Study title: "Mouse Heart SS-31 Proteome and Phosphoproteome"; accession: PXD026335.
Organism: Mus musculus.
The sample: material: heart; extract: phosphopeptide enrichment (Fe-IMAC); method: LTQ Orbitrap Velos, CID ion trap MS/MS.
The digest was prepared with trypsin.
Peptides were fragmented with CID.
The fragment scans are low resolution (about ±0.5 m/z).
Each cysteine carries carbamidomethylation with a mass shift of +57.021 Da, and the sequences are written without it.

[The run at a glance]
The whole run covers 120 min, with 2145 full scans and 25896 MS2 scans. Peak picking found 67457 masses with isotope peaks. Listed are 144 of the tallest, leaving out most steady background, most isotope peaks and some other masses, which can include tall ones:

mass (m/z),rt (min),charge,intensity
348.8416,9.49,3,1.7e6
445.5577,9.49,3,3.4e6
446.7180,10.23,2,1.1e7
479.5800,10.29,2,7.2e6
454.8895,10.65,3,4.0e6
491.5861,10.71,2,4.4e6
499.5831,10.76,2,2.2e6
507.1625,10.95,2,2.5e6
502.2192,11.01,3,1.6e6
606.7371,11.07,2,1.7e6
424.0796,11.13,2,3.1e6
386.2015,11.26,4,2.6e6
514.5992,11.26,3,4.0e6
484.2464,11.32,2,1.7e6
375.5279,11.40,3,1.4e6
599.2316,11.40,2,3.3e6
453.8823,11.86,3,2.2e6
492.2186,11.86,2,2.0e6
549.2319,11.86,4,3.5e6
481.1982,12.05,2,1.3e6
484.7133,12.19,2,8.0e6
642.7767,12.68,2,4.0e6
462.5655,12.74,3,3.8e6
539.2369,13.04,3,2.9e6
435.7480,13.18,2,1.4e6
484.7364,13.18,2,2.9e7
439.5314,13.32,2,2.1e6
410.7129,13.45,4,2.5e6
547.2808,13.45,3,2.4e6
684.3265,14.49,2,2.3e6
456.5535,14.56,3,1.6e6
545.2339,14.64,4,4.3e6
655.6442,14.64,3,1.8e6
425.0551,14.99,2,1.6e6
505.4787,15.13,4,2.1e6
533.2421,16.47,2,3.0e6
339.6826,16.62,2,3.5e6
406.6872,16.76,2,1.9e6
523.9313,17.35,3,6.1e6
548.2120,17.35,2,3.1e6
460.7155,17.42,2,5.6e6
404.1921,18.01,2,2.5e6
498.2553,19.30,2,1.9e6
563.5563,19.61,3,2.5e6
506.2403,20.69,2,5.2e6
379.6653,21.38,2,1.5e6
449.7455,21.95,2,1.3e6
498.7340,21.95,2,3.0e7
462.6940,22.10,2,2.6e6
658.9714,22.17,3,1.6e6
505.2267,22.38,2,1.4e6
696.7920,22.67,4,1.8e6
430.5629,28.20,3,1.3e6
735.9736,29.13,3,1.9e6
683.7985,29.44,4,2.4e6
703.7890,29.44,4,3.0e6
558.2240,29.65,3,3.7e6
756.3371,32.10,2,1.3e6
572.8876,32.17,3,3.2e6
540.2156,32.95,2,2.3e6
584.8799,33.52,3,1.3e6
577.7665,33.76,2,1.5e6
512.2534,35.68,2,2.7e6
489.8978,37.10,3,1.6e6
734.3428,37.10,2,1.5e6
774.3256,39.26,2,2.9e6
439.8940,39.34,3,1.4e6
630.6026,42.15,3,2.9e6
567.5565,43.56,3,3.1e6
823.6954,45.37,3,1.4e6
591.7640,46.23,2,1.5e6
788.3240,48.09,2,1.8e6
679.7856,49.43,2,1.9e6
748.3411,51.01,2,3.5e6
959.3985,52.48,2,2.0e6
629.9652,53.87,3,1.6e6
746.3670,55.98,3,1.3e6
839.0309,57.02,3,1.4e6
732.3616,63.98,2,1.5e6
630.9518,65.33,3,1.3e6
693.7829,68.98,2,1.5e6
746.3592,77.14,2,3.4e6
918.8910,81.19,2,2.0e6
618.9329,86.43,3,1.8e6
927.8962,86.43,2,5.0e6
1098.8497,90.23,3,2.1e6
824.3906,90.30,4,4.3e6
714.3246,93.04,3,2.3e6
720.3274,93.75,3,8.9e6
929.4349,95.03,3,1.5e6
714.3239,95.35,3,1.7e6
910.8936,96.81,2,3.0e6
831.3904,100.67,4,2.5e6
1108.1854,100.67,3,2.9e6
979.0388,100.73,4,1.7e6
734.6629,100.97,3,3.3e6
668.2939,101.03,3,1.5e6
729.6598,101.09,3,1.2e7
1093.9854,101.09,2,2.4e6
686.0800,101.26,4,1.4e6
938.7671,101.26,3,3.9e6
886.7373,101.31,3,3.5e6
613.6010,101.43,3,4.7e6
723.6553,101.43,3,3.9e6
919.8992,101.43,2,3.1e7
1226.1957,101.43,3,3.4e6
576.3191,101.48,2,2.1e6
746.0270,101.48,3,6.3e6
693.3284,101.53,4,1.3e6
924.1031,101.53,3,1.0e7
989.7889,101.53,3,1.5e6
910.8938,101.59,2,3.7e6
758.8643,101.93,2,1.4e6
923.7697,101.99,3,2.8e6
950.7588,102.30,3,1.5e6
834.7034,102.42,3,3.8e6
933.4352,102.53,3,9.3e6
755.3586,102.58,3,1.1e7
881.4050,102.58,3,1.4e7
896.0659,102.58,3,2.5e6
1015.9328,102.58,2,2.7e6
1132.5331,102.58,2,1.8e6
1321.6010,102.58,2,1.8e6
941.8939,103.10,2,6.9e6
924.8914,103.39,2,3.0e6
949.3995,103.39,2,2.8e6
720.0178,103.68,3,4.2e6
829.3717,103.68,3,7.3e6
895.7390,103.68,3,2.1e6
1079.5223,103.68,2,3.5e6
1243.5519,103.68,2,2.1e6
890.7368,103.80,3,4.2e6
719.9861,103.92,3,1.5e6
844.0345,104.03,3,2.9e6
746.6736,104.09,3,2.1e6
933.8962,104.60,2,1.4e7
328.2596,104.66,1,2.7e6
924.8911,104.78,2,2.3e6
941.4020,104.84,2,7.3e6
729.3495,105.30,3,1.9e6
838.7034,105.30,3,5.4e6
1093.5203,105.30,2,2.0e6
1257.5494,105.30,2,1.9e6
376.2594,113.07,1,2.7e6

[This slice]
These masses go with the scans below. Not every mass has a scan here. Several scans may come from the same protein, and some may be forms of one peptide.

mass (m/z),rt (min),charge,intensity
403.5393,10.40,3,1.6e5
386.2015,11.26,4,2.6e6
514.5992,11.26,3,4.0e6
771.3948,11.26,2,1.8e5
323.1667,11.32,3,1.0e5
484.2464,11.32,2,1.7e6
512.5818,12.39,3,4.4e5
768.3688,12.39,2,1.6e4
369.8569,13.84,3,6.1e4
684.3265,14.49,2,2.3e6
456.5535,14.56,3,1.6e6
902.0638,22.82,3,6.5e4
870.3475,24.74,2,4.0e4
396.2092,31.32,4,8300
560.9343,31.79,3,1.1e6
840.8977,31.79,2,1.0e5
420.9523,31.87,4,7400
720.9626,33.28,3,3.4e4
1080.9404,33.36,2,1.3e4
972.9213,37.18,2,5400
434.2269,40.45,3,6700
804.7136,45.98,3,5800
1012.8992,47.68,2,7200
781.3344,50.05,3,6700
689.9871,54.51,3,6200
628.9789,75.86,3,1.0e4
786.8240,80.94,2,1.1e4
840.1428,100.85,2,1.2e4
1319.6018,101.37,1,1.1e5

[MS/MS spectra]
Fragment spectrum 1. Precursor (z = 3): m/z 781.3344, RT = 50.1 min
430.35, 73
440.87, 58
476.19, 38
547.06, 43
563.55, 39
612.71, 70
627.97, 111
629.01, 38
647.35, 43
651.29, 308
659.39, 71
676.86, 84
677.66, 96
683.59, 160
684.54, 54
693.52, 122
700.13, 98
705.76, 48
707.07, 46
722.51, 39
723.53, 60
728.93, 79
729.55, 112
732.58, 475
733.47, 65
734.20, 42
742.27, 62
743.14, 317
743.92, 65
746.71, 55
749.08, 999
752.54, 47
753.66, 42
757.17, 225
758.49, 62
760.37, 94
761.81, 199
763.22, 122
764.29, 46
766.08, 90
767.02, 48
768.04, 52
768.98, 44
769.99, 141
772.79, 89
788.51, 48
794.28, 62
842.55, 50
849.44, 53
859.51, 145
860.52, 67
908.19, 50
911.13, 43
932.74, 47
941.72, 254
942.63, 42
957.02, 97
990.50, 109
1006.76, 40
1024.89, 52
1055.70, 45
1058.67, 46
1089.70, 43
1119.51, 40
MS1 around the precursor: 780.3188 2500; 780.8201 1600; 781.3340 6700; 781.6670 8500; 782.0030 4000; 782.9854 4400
Peptide: KAVS[Phospho]M[Oxidation]HEVNMEMAENDPVSK
Assignment confidence: 55%
Other possibilities: KAVS[Phospho]MHEVNM[Oxidation]EMAENDPVSK 45%
Identified fragments (top candidate):
563.55  b10-H3PO4^2+
627.97  b11-H3PO4^2+
659.39  y6
676.86  b11^2+
693.52  b12-H3PO4^2+
728.93  b13-H3PO4^2+
732.58  y13^2+
749.08  parent-H3PO4^3+
859.51  y8
860.52  y8 M+1
908.19  b16-H3PO4^2+
957.02  b16^2+
990.50  y9
1058.67  y19-H3PO4^2+
1119.51  y10

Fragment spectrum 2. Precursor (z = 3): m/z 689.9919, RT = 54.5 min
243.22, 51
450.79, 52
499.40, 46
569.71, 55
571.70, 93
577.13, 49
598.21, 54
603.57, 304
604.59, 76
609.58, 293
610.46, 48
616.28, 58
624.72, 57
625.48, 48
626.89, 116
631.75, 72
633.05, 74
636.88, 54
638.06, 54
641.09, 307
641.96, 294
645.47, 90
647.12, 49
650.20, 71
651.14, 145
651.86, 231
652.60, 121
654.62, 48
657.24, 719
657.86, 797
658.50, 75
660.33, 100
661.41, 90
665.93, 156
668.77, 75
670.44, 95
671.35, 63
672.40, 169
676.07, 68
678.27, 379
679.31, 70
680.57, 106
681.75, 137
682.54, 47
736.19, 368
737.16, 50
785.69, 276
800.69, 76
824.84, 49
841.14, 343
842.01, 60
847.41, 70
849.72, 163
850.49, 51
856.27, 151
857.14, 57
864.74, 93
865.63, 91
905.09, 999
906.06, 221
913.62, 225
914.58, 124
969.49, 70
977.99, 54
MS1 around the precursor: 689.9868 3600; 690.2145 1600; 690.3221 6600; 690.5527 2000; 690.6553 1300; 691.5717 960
Peptide: no peptide assigned

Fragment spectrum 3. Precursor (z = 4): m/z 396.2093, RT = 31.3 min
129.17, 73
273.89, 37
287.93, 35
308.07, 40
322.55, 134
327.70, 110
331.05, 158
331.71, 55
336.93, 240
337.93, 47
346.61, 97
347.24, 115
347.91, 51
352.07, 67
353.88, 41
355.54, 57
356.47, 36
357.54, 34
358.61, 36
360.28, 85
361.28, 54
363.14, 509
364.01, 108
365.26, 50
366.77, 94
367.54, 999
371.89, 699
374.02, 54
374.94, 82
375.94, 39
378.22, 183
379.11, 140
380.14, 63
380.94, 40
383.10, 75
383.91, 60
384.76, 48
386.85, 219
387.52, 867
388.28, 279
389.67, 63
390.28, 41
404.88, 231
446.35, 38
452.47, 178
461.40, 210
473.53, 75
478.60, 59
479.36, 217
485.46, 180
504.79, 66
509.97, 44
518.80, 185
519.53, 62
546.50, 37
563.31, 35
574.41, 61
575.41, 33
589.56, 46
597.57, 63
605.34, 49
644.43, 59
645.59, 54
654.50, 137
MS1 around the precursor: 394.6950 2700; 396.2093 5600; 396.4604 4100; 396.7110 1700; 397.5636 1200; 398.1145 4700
Peptide: KHS[Phospho]LDLPHGELKK
Assignment confidence: 99%
Identified fragments:
331.05  b5^2+ or b8-H2O^3+
336.93  b8^3+
371.89  parent-H3PO4^4+
387.52  b7-H3PO4^2+ or b6^2+
404.88  y7^2+
461.40  y8^2+
479.36  b12^3+ or y12-H2O^3+
485.46  y12^3+
518.80  y9^2+
563.31  b5-H3PO4
574.41  y5
605.34  b11-H3PO4^2+
654.50  b11^2+

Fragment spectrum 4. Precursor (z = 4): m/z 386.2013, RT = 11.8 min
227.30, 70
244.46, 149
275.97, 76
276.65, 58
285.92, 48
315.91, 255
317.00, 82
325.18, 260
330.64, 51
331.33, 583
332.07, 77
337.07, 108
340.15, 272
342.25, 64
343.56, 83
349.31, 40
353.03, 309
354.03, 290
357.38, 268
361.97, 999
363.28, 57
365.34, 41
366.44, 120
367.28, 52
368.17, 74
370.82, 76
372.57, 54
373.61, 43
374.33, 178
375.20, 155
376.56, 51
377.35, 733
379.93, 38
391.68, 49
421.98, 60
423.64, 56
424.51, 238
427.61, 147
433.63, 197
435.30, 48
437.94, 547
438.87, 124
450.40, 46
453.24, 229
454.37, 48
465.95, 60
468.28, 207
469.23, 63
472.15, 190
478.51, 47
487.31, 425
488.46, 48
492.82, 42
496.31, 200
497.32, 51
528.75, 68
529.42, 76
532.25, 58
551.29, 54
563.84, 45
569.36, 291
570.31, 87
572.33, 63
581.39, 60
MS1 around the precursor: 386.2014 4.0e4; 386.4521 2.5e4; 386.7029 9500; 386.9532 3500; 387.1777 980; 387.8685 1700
Peptide: RVKS[Phospho]PEPVTSHPK
Assignment confidence: 95%
Identified fragments:
331.33  y9^3+
361.97  parent-H3PO4^4+
437.94  b7^2+
453.24  b4-H3PO4
454.37  b4-H3PO4 M+1
468.28  y4
469.23  y4 M+1
487.31  b8^2+
496.31  y9^2+
569.36  y5
570.31  y5 M+1

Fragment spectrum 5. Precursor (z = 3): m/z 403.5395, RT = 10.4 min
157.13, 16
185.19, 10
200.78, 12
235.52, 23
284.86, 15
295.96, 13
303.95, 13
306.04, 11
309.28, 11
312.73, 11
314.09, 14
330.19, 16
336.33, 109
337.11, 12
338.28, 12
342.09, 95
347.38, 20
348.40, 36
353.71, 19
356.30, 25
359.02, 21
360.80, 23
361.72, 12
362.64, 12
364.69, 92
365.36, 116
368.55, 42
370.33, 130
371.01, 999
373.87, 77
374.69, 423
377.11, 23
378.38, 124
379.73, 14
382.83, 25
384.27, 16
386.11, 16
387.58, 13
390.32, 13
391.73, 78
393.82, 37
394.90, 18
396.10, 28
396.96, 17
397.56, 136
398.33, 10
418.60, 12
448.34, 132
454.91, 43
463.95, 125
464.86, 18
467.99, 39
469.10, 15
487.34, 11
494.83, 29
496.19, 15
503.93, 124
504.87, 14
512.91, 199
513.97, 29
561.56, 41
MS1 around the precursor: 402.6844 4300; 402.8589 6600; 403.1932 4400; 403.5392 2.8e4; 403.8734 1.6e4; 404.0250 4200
Peptide: SPETVKS[Phospho]PKR
Assignment confidence: 65%
Other possibilities: SPET[Phospho]VKSPKR 5%; something else 30%
Identified fragments (top candidate):
348.40  y5^2+
356.30  b7-H3PO4^2+
371.01  parent-H3PO4^3+
374.69  y9^3+
448.34  y7^2+
463.95  y8-H3PO4^2+
503.93  y8-H2O^2+
512.91  y8^2+
561.56  y9^2+

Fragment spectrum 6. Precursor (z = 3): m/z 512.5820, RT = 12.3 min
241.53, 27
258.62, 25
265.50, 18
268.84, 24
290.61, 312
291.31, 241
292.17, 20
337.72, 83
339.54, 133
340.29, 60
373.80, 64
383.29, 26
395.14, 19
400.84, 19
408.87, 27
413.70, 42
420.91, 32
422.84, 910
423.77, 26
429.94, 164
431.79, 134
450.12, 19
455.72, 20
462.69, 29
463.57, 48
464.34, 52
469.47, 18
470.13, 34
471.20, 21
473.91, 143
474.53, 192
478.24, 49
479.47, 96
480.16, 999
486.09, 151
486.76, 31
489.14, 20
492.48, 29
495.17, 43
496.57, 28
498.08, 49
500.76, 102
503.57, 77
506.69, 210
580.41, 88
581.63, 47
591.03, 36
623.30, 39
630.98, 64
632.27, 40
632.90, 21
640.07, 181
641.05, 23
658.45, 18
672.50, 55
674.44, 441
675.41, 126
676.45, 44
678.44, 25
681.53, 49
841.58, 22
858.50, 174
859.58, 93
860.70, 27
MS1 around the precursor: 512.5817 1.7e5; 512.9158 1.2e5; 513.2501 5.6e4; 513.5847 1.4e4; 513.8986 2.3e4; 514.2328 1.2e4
Peptide: TRPRS[Phospho]PSPVSSER
Assignment confidence: 90%
Other possibilities: TRPRSPS[Phospho]PVSSER 5%
Identified fragments (top candidate):
290.61  b5-H3PO4^2+
337.72  y6^2+
339.54  b6-H3PO4^2+ or b5^2+
422.84  b7-H2O^2+
429.94  y8^2+
431.79  b7^2+
464.34  y9-H3PO4^2+
478.24  y4
480.16  parent-H3PO4^3+
506.69  parent-H2O^3+
580.41  b5-H3PO4
632.27  b12-H3PO4^2+
640.07  y11^2+
674.44  y6
675.41  y6 M+1
678.44  b5
858.50  y8
859.58  y8 M+1

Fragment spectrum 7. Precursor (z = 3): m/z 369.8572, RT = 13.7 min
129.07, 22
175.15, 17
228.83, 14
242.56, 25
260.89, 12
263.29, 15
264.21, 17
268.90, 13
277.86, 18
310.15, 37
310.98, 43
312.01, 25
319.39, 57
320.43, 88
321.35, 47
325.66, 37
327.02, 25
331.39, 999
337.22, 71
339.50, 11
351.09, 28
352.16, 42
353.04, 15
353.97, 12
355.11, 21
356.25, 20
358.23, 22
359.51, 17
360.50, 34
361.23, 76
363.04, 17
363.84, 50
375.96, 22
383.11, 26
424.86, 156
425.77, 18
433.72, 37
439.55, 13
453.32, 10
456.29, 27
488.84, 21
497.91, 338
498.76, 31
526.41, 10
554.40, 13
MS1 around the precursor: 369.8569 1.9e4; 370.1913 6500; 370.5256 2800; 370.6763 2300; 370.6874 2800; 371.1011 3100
Peptide: LKQPST[Phospho]PTR
Assignment confidence: 75%
Other possibilities: LKQPSTPT[Phospho]R 15%; LKQPS[Phospho]TPTR 5%
Identified fragments (top candidate):
319.39  b6-H3PO4^2+
424.86  y7-H2O^2+
433.72  y7^2+
456.29  y4-H3PO4
497.91  y8^2+

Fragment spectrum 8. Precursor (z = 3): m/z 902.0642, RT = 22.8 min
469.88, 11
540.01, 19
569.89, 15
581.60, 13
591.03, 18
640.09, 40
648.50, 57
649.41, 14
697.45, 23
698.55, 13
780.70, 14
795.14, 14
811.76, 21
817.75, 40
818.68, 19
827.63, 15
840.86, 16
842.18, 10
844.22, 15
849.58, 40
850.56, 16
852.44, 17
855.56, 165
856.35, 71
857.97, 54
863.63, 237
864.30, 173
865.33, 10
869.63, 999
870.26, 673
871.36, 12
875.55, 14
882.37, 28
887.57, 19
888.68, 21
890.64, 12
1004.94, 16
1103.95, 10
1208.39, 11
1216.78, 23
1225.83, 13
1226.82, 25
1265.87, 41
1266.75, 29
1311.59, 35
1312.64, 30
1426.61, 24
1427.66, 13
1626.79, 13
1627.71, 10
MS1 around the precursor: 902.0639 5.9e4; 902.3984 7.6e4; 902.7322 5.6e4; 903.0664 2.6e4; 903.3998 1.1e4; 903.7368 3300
Peptide: SHPRPAEEYEDDAERRS[Phospho]PTPER
Assignment confidence: 60%
Other possibilities: SHPRPAEEYEDDAERRSPT[Phospho]PER 25%
Identified fragments (top candidate):
640.09  y10^2+
648.50  y11-H3PO4^2+
697.45  y11^2+
811.76  b21-H3PO4^3+
869.63  parent-H3PO4^3+
1216.78  b21-H3PO4^2+
1265.87  b21^2+
1311.59  b11
1312.64  b11 M+1
1426.61  b12
1427.66  b12 M+1

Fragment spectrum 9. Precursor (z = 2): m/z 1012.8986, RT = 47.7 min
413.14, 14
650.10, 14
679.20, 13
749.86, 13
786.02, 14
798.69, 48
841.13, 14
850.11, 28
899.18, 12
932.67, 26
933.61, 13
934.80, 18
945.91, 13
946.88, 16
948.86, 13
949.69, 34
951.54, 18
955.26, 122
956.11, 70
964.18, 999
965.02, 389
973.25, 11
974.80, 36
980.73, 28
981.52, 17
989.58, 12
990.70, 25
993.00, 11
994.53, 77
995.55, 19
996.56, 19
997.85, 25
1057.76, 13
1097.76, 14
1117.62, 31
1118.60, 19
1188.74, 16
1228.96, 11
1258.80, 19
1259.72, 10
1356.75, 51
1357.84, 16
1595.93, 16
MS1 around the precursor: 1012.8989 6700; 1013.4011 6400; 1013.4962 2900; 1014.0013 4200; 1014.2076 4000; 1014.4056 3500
Peptide: ADES[Phospho]S[Phospho]DAAGEPQPAPAPVR
Assignment confidence: 50%
Other possibilities: something else 50%
Identified fragments:
932.67  y9
933.61  y9 M+1
964.18  parent-H3PO4^2+

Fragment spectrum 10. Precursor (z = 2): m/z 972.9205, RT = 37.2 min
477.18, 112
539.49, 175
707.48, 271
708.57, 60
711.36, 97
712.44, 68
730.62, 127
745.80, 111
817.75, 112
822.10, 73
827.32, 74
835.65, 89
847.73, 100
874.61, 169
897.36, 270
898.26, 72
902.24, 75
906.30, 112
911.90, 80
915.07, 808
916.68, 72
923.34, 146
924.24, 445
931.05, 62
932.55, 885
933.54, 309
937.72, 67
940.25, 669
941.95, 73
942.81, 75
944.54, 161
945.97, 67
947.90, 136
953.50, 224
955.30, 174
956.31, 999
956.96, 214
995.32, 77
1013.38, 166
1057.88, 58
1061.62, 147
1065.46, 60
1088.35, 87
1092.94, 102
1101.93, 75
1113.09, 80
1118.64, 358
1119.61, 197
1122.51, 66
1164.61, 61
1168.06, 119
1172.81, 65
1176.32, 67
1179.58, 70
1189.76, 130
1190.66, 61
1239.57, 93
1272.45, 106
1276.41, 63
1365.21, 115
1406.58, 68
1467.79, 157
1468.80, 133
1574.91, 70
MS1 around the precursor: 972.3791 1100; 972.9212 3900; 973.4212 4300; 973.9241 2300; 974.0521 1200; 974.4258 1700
Peptide: ADES[Phospho]SDAAGEPQPAPAPVR
Assignment confidence: 50%
Other possibilities: ADESS[Phospho]DAAGEPQPAPAPVR 50%
Identified fragments (top candidate):
539.49  y5
707.48  y7
708.57  y7 M+1
827.32  b8
835.65  y8
924.24  parent-H3PO4^2+
932.55  y9
933.54  y9 M+1
995.32  b10-H2O
1013.38  b10
1061.62  y10
1118.64  y11
1119.61  y11 M+1
1189.76  y12
1190.66  y12 M+1
1406.58  b14

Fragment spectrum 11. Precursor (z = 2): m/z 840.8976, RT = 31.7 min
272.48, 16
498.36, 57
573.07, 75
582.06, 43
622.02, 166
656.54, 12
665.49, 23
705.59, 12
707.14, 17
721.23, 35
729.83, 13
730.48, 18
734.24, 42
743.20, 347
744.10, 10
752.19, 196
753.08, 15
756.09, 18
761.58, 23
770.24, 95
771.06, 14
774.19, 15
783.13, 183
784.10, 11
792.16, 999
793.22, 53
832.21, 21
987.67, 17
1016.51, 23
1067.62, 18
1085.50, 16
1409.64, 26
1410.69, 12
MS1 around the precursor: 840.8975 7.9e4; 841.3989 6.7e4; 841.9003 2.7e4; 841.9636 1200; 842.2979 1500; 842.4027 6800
Peptide: AVTS[Phospho]PPRVKS[Phospho]PEPR
Assignment confidence: 95%
Identified fragments:
498.36  y4
573.07  y10-H3PO4^2+
622.02  y10^2+
665.49  y5
761.58  a7
792.16  parent-H3PO4^2+
832.21  parent-H2O^2+
1016.51  b9
1085.50  b10-H3PO4

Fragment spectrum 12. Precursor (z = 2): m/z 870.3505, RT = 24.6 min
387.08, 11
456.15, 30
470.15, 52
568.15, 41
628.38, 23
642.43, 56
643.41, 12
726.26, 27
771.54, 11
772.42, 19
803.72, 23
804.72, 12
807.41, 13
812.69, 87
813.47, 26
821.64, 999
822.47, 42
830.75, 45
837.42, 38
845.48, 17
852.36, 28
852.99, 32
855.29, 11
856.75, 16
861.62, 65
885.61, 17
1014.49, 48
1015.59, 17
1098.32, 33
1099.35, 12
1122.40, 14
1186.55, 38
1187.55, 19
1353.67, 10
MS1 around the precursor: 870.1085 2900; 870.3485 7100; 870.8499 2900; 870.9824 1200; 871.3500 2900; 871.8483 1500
Peptide: none found

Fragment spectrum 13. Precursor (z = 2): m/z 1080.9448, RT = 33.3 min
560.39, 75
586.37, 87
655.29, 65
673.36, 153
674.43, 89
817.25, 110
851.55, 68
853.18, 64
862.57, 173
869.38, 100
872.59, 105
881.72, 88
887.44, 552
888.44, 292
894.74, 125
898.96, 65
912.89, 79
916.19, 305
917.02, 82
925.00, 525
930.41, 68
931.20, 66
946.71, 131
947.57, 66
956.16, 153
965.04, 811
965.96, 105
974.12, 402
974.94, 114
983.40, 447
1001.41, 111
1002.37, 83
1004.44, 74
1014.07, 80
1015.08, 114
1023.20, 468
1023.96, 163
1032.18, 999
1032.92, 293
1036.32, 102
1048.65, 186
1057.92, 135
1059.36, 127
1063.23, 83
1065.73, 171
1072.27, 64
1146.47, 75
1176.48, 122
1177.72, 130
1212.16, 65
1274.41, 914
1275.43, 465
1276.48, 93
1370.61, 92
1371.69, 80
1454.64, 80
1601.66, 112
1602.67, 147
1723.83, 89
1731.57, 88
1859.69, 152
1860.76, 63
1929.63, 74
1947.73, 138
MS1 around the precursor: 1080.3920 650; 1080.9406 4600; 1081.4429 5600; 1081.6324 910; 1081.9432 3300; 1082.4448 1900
Peptide: AAQS[Phospho]PQQHSSGDPTEEESPV
Assignment confidence: 99%
Identified fragments:
560.39  y5
862.57  y16^2+
869.38  y8-H2O
887.44  y8
888.44  y8 M+1
925.00  b18-H3PO4^2+
930.41  b17^2+
1004.44  b10-H3PO4
1032.18  parent-H3PO4^2+
1059.36  y10
1146.47  y11
1176.48  b12-H3PO4
1274.41  b12
1275.43  b12 M+1
1370.61  y13
1371.69  y13 M+1
1454.64  b14-H2O
1601.66  b15
1723.83  y16
1859.69  b17
1860.76  b17 M+1
1929.63  b18-NH3

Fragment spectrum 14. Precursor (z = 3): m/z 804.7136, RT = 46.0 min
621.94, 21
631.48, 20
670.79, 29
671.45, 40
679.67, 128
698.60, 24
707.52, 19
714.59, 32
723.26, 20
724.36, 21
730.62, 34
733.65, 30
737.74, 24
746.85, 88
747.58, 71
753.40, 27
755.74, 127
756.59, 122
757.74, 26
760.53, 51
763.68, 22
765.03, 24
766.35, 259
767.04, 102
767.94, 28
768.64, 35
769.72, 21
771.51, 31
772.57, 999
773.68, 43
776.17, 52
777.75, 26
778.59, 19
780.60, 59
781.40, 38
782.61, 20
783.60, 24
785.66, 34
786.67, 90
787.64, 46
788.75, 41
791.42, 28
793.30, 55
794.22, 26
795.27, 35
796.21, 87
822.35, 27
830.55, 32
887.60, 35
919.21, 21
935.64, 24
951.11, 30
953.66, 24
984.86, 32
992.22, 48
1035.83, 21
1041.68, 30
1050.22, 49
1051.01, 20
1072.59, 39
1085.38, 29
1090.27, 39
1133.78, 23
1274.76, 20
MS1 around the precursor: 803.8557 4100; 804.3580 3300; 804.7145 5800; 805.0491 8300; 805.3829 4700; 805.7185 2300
Peptide: SKES[Phospho]LQEAGKSDANTDLIGGSPK
Assignment confidence: 60%
Other possibilities: S[Phospho]KESLQEAGKSDANTDLIGGSPK 40%
Identified fragments (top candidate):
621.94  b12-H3PO4^2+
671.45  y7
714.59  b14-H3PO4^2+
753.40  b6
765.03  b15-H3PO4^2+
766.35  y16^2+
786.67  y8
787.64  y8 M+1
887.60  y9
1072.59  y11
1274.76  y13

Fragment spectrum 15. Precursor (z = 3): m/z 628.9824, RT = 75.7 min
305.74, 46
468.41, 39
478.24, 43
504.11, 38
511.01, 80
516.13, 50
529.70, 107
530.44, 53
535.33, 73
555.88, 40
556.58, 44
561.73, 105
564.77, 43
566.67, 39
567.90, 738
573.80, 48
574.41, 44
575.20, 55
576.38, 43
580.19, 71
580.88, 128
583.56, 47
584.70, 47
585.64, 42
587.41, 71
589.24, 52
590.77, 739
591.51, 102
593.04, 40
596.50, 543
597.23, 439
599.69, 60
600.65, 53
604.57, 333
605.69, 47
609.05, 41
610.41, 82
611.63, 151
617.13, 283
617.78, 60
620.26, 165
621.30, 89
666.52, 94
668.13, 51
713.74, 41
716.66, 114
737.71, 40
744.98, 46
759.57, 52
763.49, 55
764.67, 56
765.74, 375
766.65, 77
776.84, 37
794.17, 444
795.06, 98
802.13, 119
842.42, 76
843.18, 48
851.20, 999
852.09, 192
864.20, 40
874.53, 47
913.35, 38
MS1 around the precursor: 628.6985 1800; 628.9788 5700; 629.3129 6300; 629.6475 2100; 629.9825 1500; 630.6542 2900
Peptide: unknown

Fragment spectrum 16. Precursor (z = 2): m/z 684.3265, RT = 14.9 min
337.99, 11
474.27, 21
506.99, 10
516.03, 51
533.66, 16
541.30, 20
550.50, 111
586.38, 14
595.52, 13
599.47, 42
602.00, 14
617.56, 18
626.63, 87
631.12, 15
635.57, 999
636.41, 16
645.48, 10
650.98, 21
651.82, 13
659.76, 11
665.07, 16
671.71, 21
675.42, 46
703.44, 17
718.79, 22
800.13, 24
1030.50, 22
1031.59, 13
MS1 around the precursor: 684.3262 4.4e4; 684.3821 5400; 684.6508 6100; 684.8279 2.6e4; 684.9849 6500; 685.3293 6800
Peptide: AVS[Phospho]PTETKPTEK
Assignment confidence: 90%
Identified fragments:
474.27  y4
516.03  y9^2+
550.50  y10-H3PO4^2+
599.47  y10^2+
635.57  parent-H3PO4^2+
675.42  parent-H2O^2+
1030.50  y9
1031.59  y9 M+1

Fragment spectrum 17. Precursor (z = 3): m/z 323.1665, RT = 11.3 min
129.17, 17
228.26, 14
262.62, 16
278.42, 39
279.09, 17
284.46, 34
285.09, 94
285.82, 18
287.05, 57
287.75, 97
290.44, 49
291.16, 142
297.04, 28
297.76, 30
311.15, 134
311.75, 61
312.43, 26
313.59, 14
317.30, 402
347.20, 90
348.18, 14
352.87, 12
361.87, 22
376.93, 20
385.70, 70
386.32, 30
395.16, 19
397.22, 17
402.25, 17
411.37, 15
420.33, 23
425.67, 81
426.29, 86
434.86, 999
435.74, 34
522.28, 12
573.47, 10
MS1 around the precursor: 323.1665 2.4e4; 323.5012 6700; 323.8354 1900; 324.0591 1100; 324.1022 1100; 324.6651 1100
Peptide: VKS[Phospho]PETVK
Assignment confidence: 99%
Identified fragments:
311.15  b5^2+
317.30  parent-H2O^3+
347.20  y3
385.70  y7-H3PO4^2+
425.67  y7-H2O^2+
434.86  y7^2+

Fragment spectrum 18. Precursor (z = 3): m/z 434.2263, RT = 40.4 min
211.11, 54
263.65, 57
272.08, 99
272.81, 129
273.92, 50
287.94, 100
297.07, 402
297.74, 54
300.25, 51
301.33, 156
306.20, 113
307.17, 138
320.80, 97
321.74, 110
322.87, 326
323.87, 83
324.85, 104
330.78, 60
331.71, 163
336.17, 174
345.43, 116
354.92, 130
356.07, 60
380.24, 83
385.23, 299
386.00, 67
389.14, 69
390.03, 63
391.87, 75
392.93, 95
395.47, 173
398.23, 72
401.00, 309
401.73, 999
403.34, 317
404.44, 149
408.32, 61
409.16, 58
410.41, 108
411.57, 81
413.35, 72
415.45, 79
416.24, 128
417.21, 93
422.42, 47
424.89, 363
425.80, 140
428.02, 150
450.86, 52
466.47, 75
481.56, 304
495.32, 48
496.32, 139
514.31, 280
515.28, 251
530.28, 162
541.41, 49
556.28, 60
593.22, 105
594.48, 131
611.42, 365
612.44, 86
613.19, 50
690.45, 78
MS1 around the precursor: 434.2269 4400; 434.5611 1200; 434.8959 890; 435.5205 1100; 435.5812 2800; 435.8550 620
Peptide: LKSS[Phospho]PPPLEPR
Assignment confidence: 60%
Other possibilities: LKS[Phospho]SPPPLEPR 40%
Identified fragments (top candidate):
272.08  y2
297.07  b5^2+ or b6-H3PO4^2+
301.33  a3
306.20  y5^2+
354.92  y6^2+
398.23  b4-H3PO4
401.00  y3
401.73  parent-H3PO4^3+
403.34  y7^2+
450.86  b8^2+
466.47  b9-H3PO4^2+
481.56  y9-H3PO4^2+
495.32  b5-H3PO4
496.32  b4 or y4-H2O
514.31  y4
530.28  y9^2+
593.22  b5
594.48  y10^2+
611.42  y5
612.44  y5 M+1

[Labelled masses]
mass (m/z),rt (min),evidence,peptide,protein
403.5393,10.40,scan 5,SPETVKS[Phospho]PKR (uncertain),"Ttn, if the peptide is right"
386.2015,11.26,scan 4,RVKS[Phospho]PEPVTSHPK,Ttn
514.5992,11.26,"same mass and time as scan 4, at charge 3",RVKS[Phospho]PEPVTSHPK,Ttn
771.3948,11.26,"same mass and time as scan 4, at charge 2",RVKS[Phospho]PEPVTSHPK,Ttn
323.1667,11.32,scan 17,VKS[Phospho]PETVK,Ttn
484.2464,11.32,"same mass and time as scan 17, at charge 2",VKS[Phospho]PETVK,Ttn
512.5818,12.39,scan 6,TRPRS[Phospho]PSPVSSER (site uncertain),Ttn
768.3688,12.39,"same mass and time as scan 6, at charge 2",TRPRS[Phospho]PSPVSSER (site uncertain),Ttn
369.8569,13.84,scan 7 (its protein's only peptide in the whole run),LKQPST[Phospho]PTR (site uncertain),Map2k2 (rests on one peptide)
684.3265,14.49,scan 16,AVS[Phospho]PTETKPTEK,Ttn
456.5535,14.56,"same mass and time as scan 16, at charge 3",AVS[Phospho]PTETKPTEK,Ttn
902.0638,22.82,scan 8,SHPRPAEEYEDDAERRS[Phospho]PTPER (site uncertain),Ttn
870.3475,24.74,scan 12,unlabelled,-
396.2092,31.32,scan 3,KHS[Phospho]LDLPHGELKK,Mast2
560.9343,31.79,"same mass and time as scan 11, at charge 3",AVTS[Phospho]PPRVKS[Phospho]PEPR,Ttn
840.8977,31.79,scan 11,AVTS[Phospho]PPRVKS[Phospho]PEPR,Ttn
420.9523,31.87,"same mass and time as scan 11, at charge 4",AVTS[Phospho]PPRVKS[Phospho]PEPR,Ttn
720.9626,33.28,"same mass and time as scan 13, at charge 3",AAQS[Phospho]PQQHSSGDPTEEESPV,Slc16a1
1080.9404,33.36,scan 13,AAQS[Phospho]PQQHSSGDPTEEESPV,Slc16a1
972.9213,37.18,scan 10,ADES[Phospho]SDAAGEPQPAPAPVR (site uncertain),Tnni3
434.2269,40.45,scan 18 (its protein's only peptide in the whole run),LKSS[Phospho]PPPLEPR (site uncertain),Grip2 (rests on one peptide)
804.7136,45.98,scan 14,SKES[Phospho]LQEAGKSDANTDLIGGSPK (site uncertain),Slc16a1
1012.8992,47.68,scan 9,ADES[Phospho]S[Phospho]DAAGEPQPAPAPVR (only a guess),"Tnni3, if the peptide is right"
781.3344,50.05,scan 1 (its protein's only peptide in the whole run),KAVS[Phospho]M[Oxidation]HEVNMEMAENDPVSK (site uncertain),Slc8a1 (rests on one peptide)
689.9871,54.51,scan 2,unlabelled,-
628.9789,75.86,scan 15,unlabelled,-
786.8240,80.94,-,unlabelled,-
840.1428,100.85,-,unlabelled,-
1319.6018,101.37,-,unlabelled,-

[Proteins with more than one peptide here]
- Scans 4, 6, 8, 11, 16 and 17: 6 peptides of Titin (Ttn, A2ASS6). These scans cover residues 34081-34115, 34448-34469 and 34473-34497 of its 35213 residues. Scan 5 may belong here too.
- Scans 13 and 14: 2 peptides of Monocarboxylate transporter 1 (Slc16a1, P53986). These scans cover residues 210-232 and 474-493 of its 493 residues.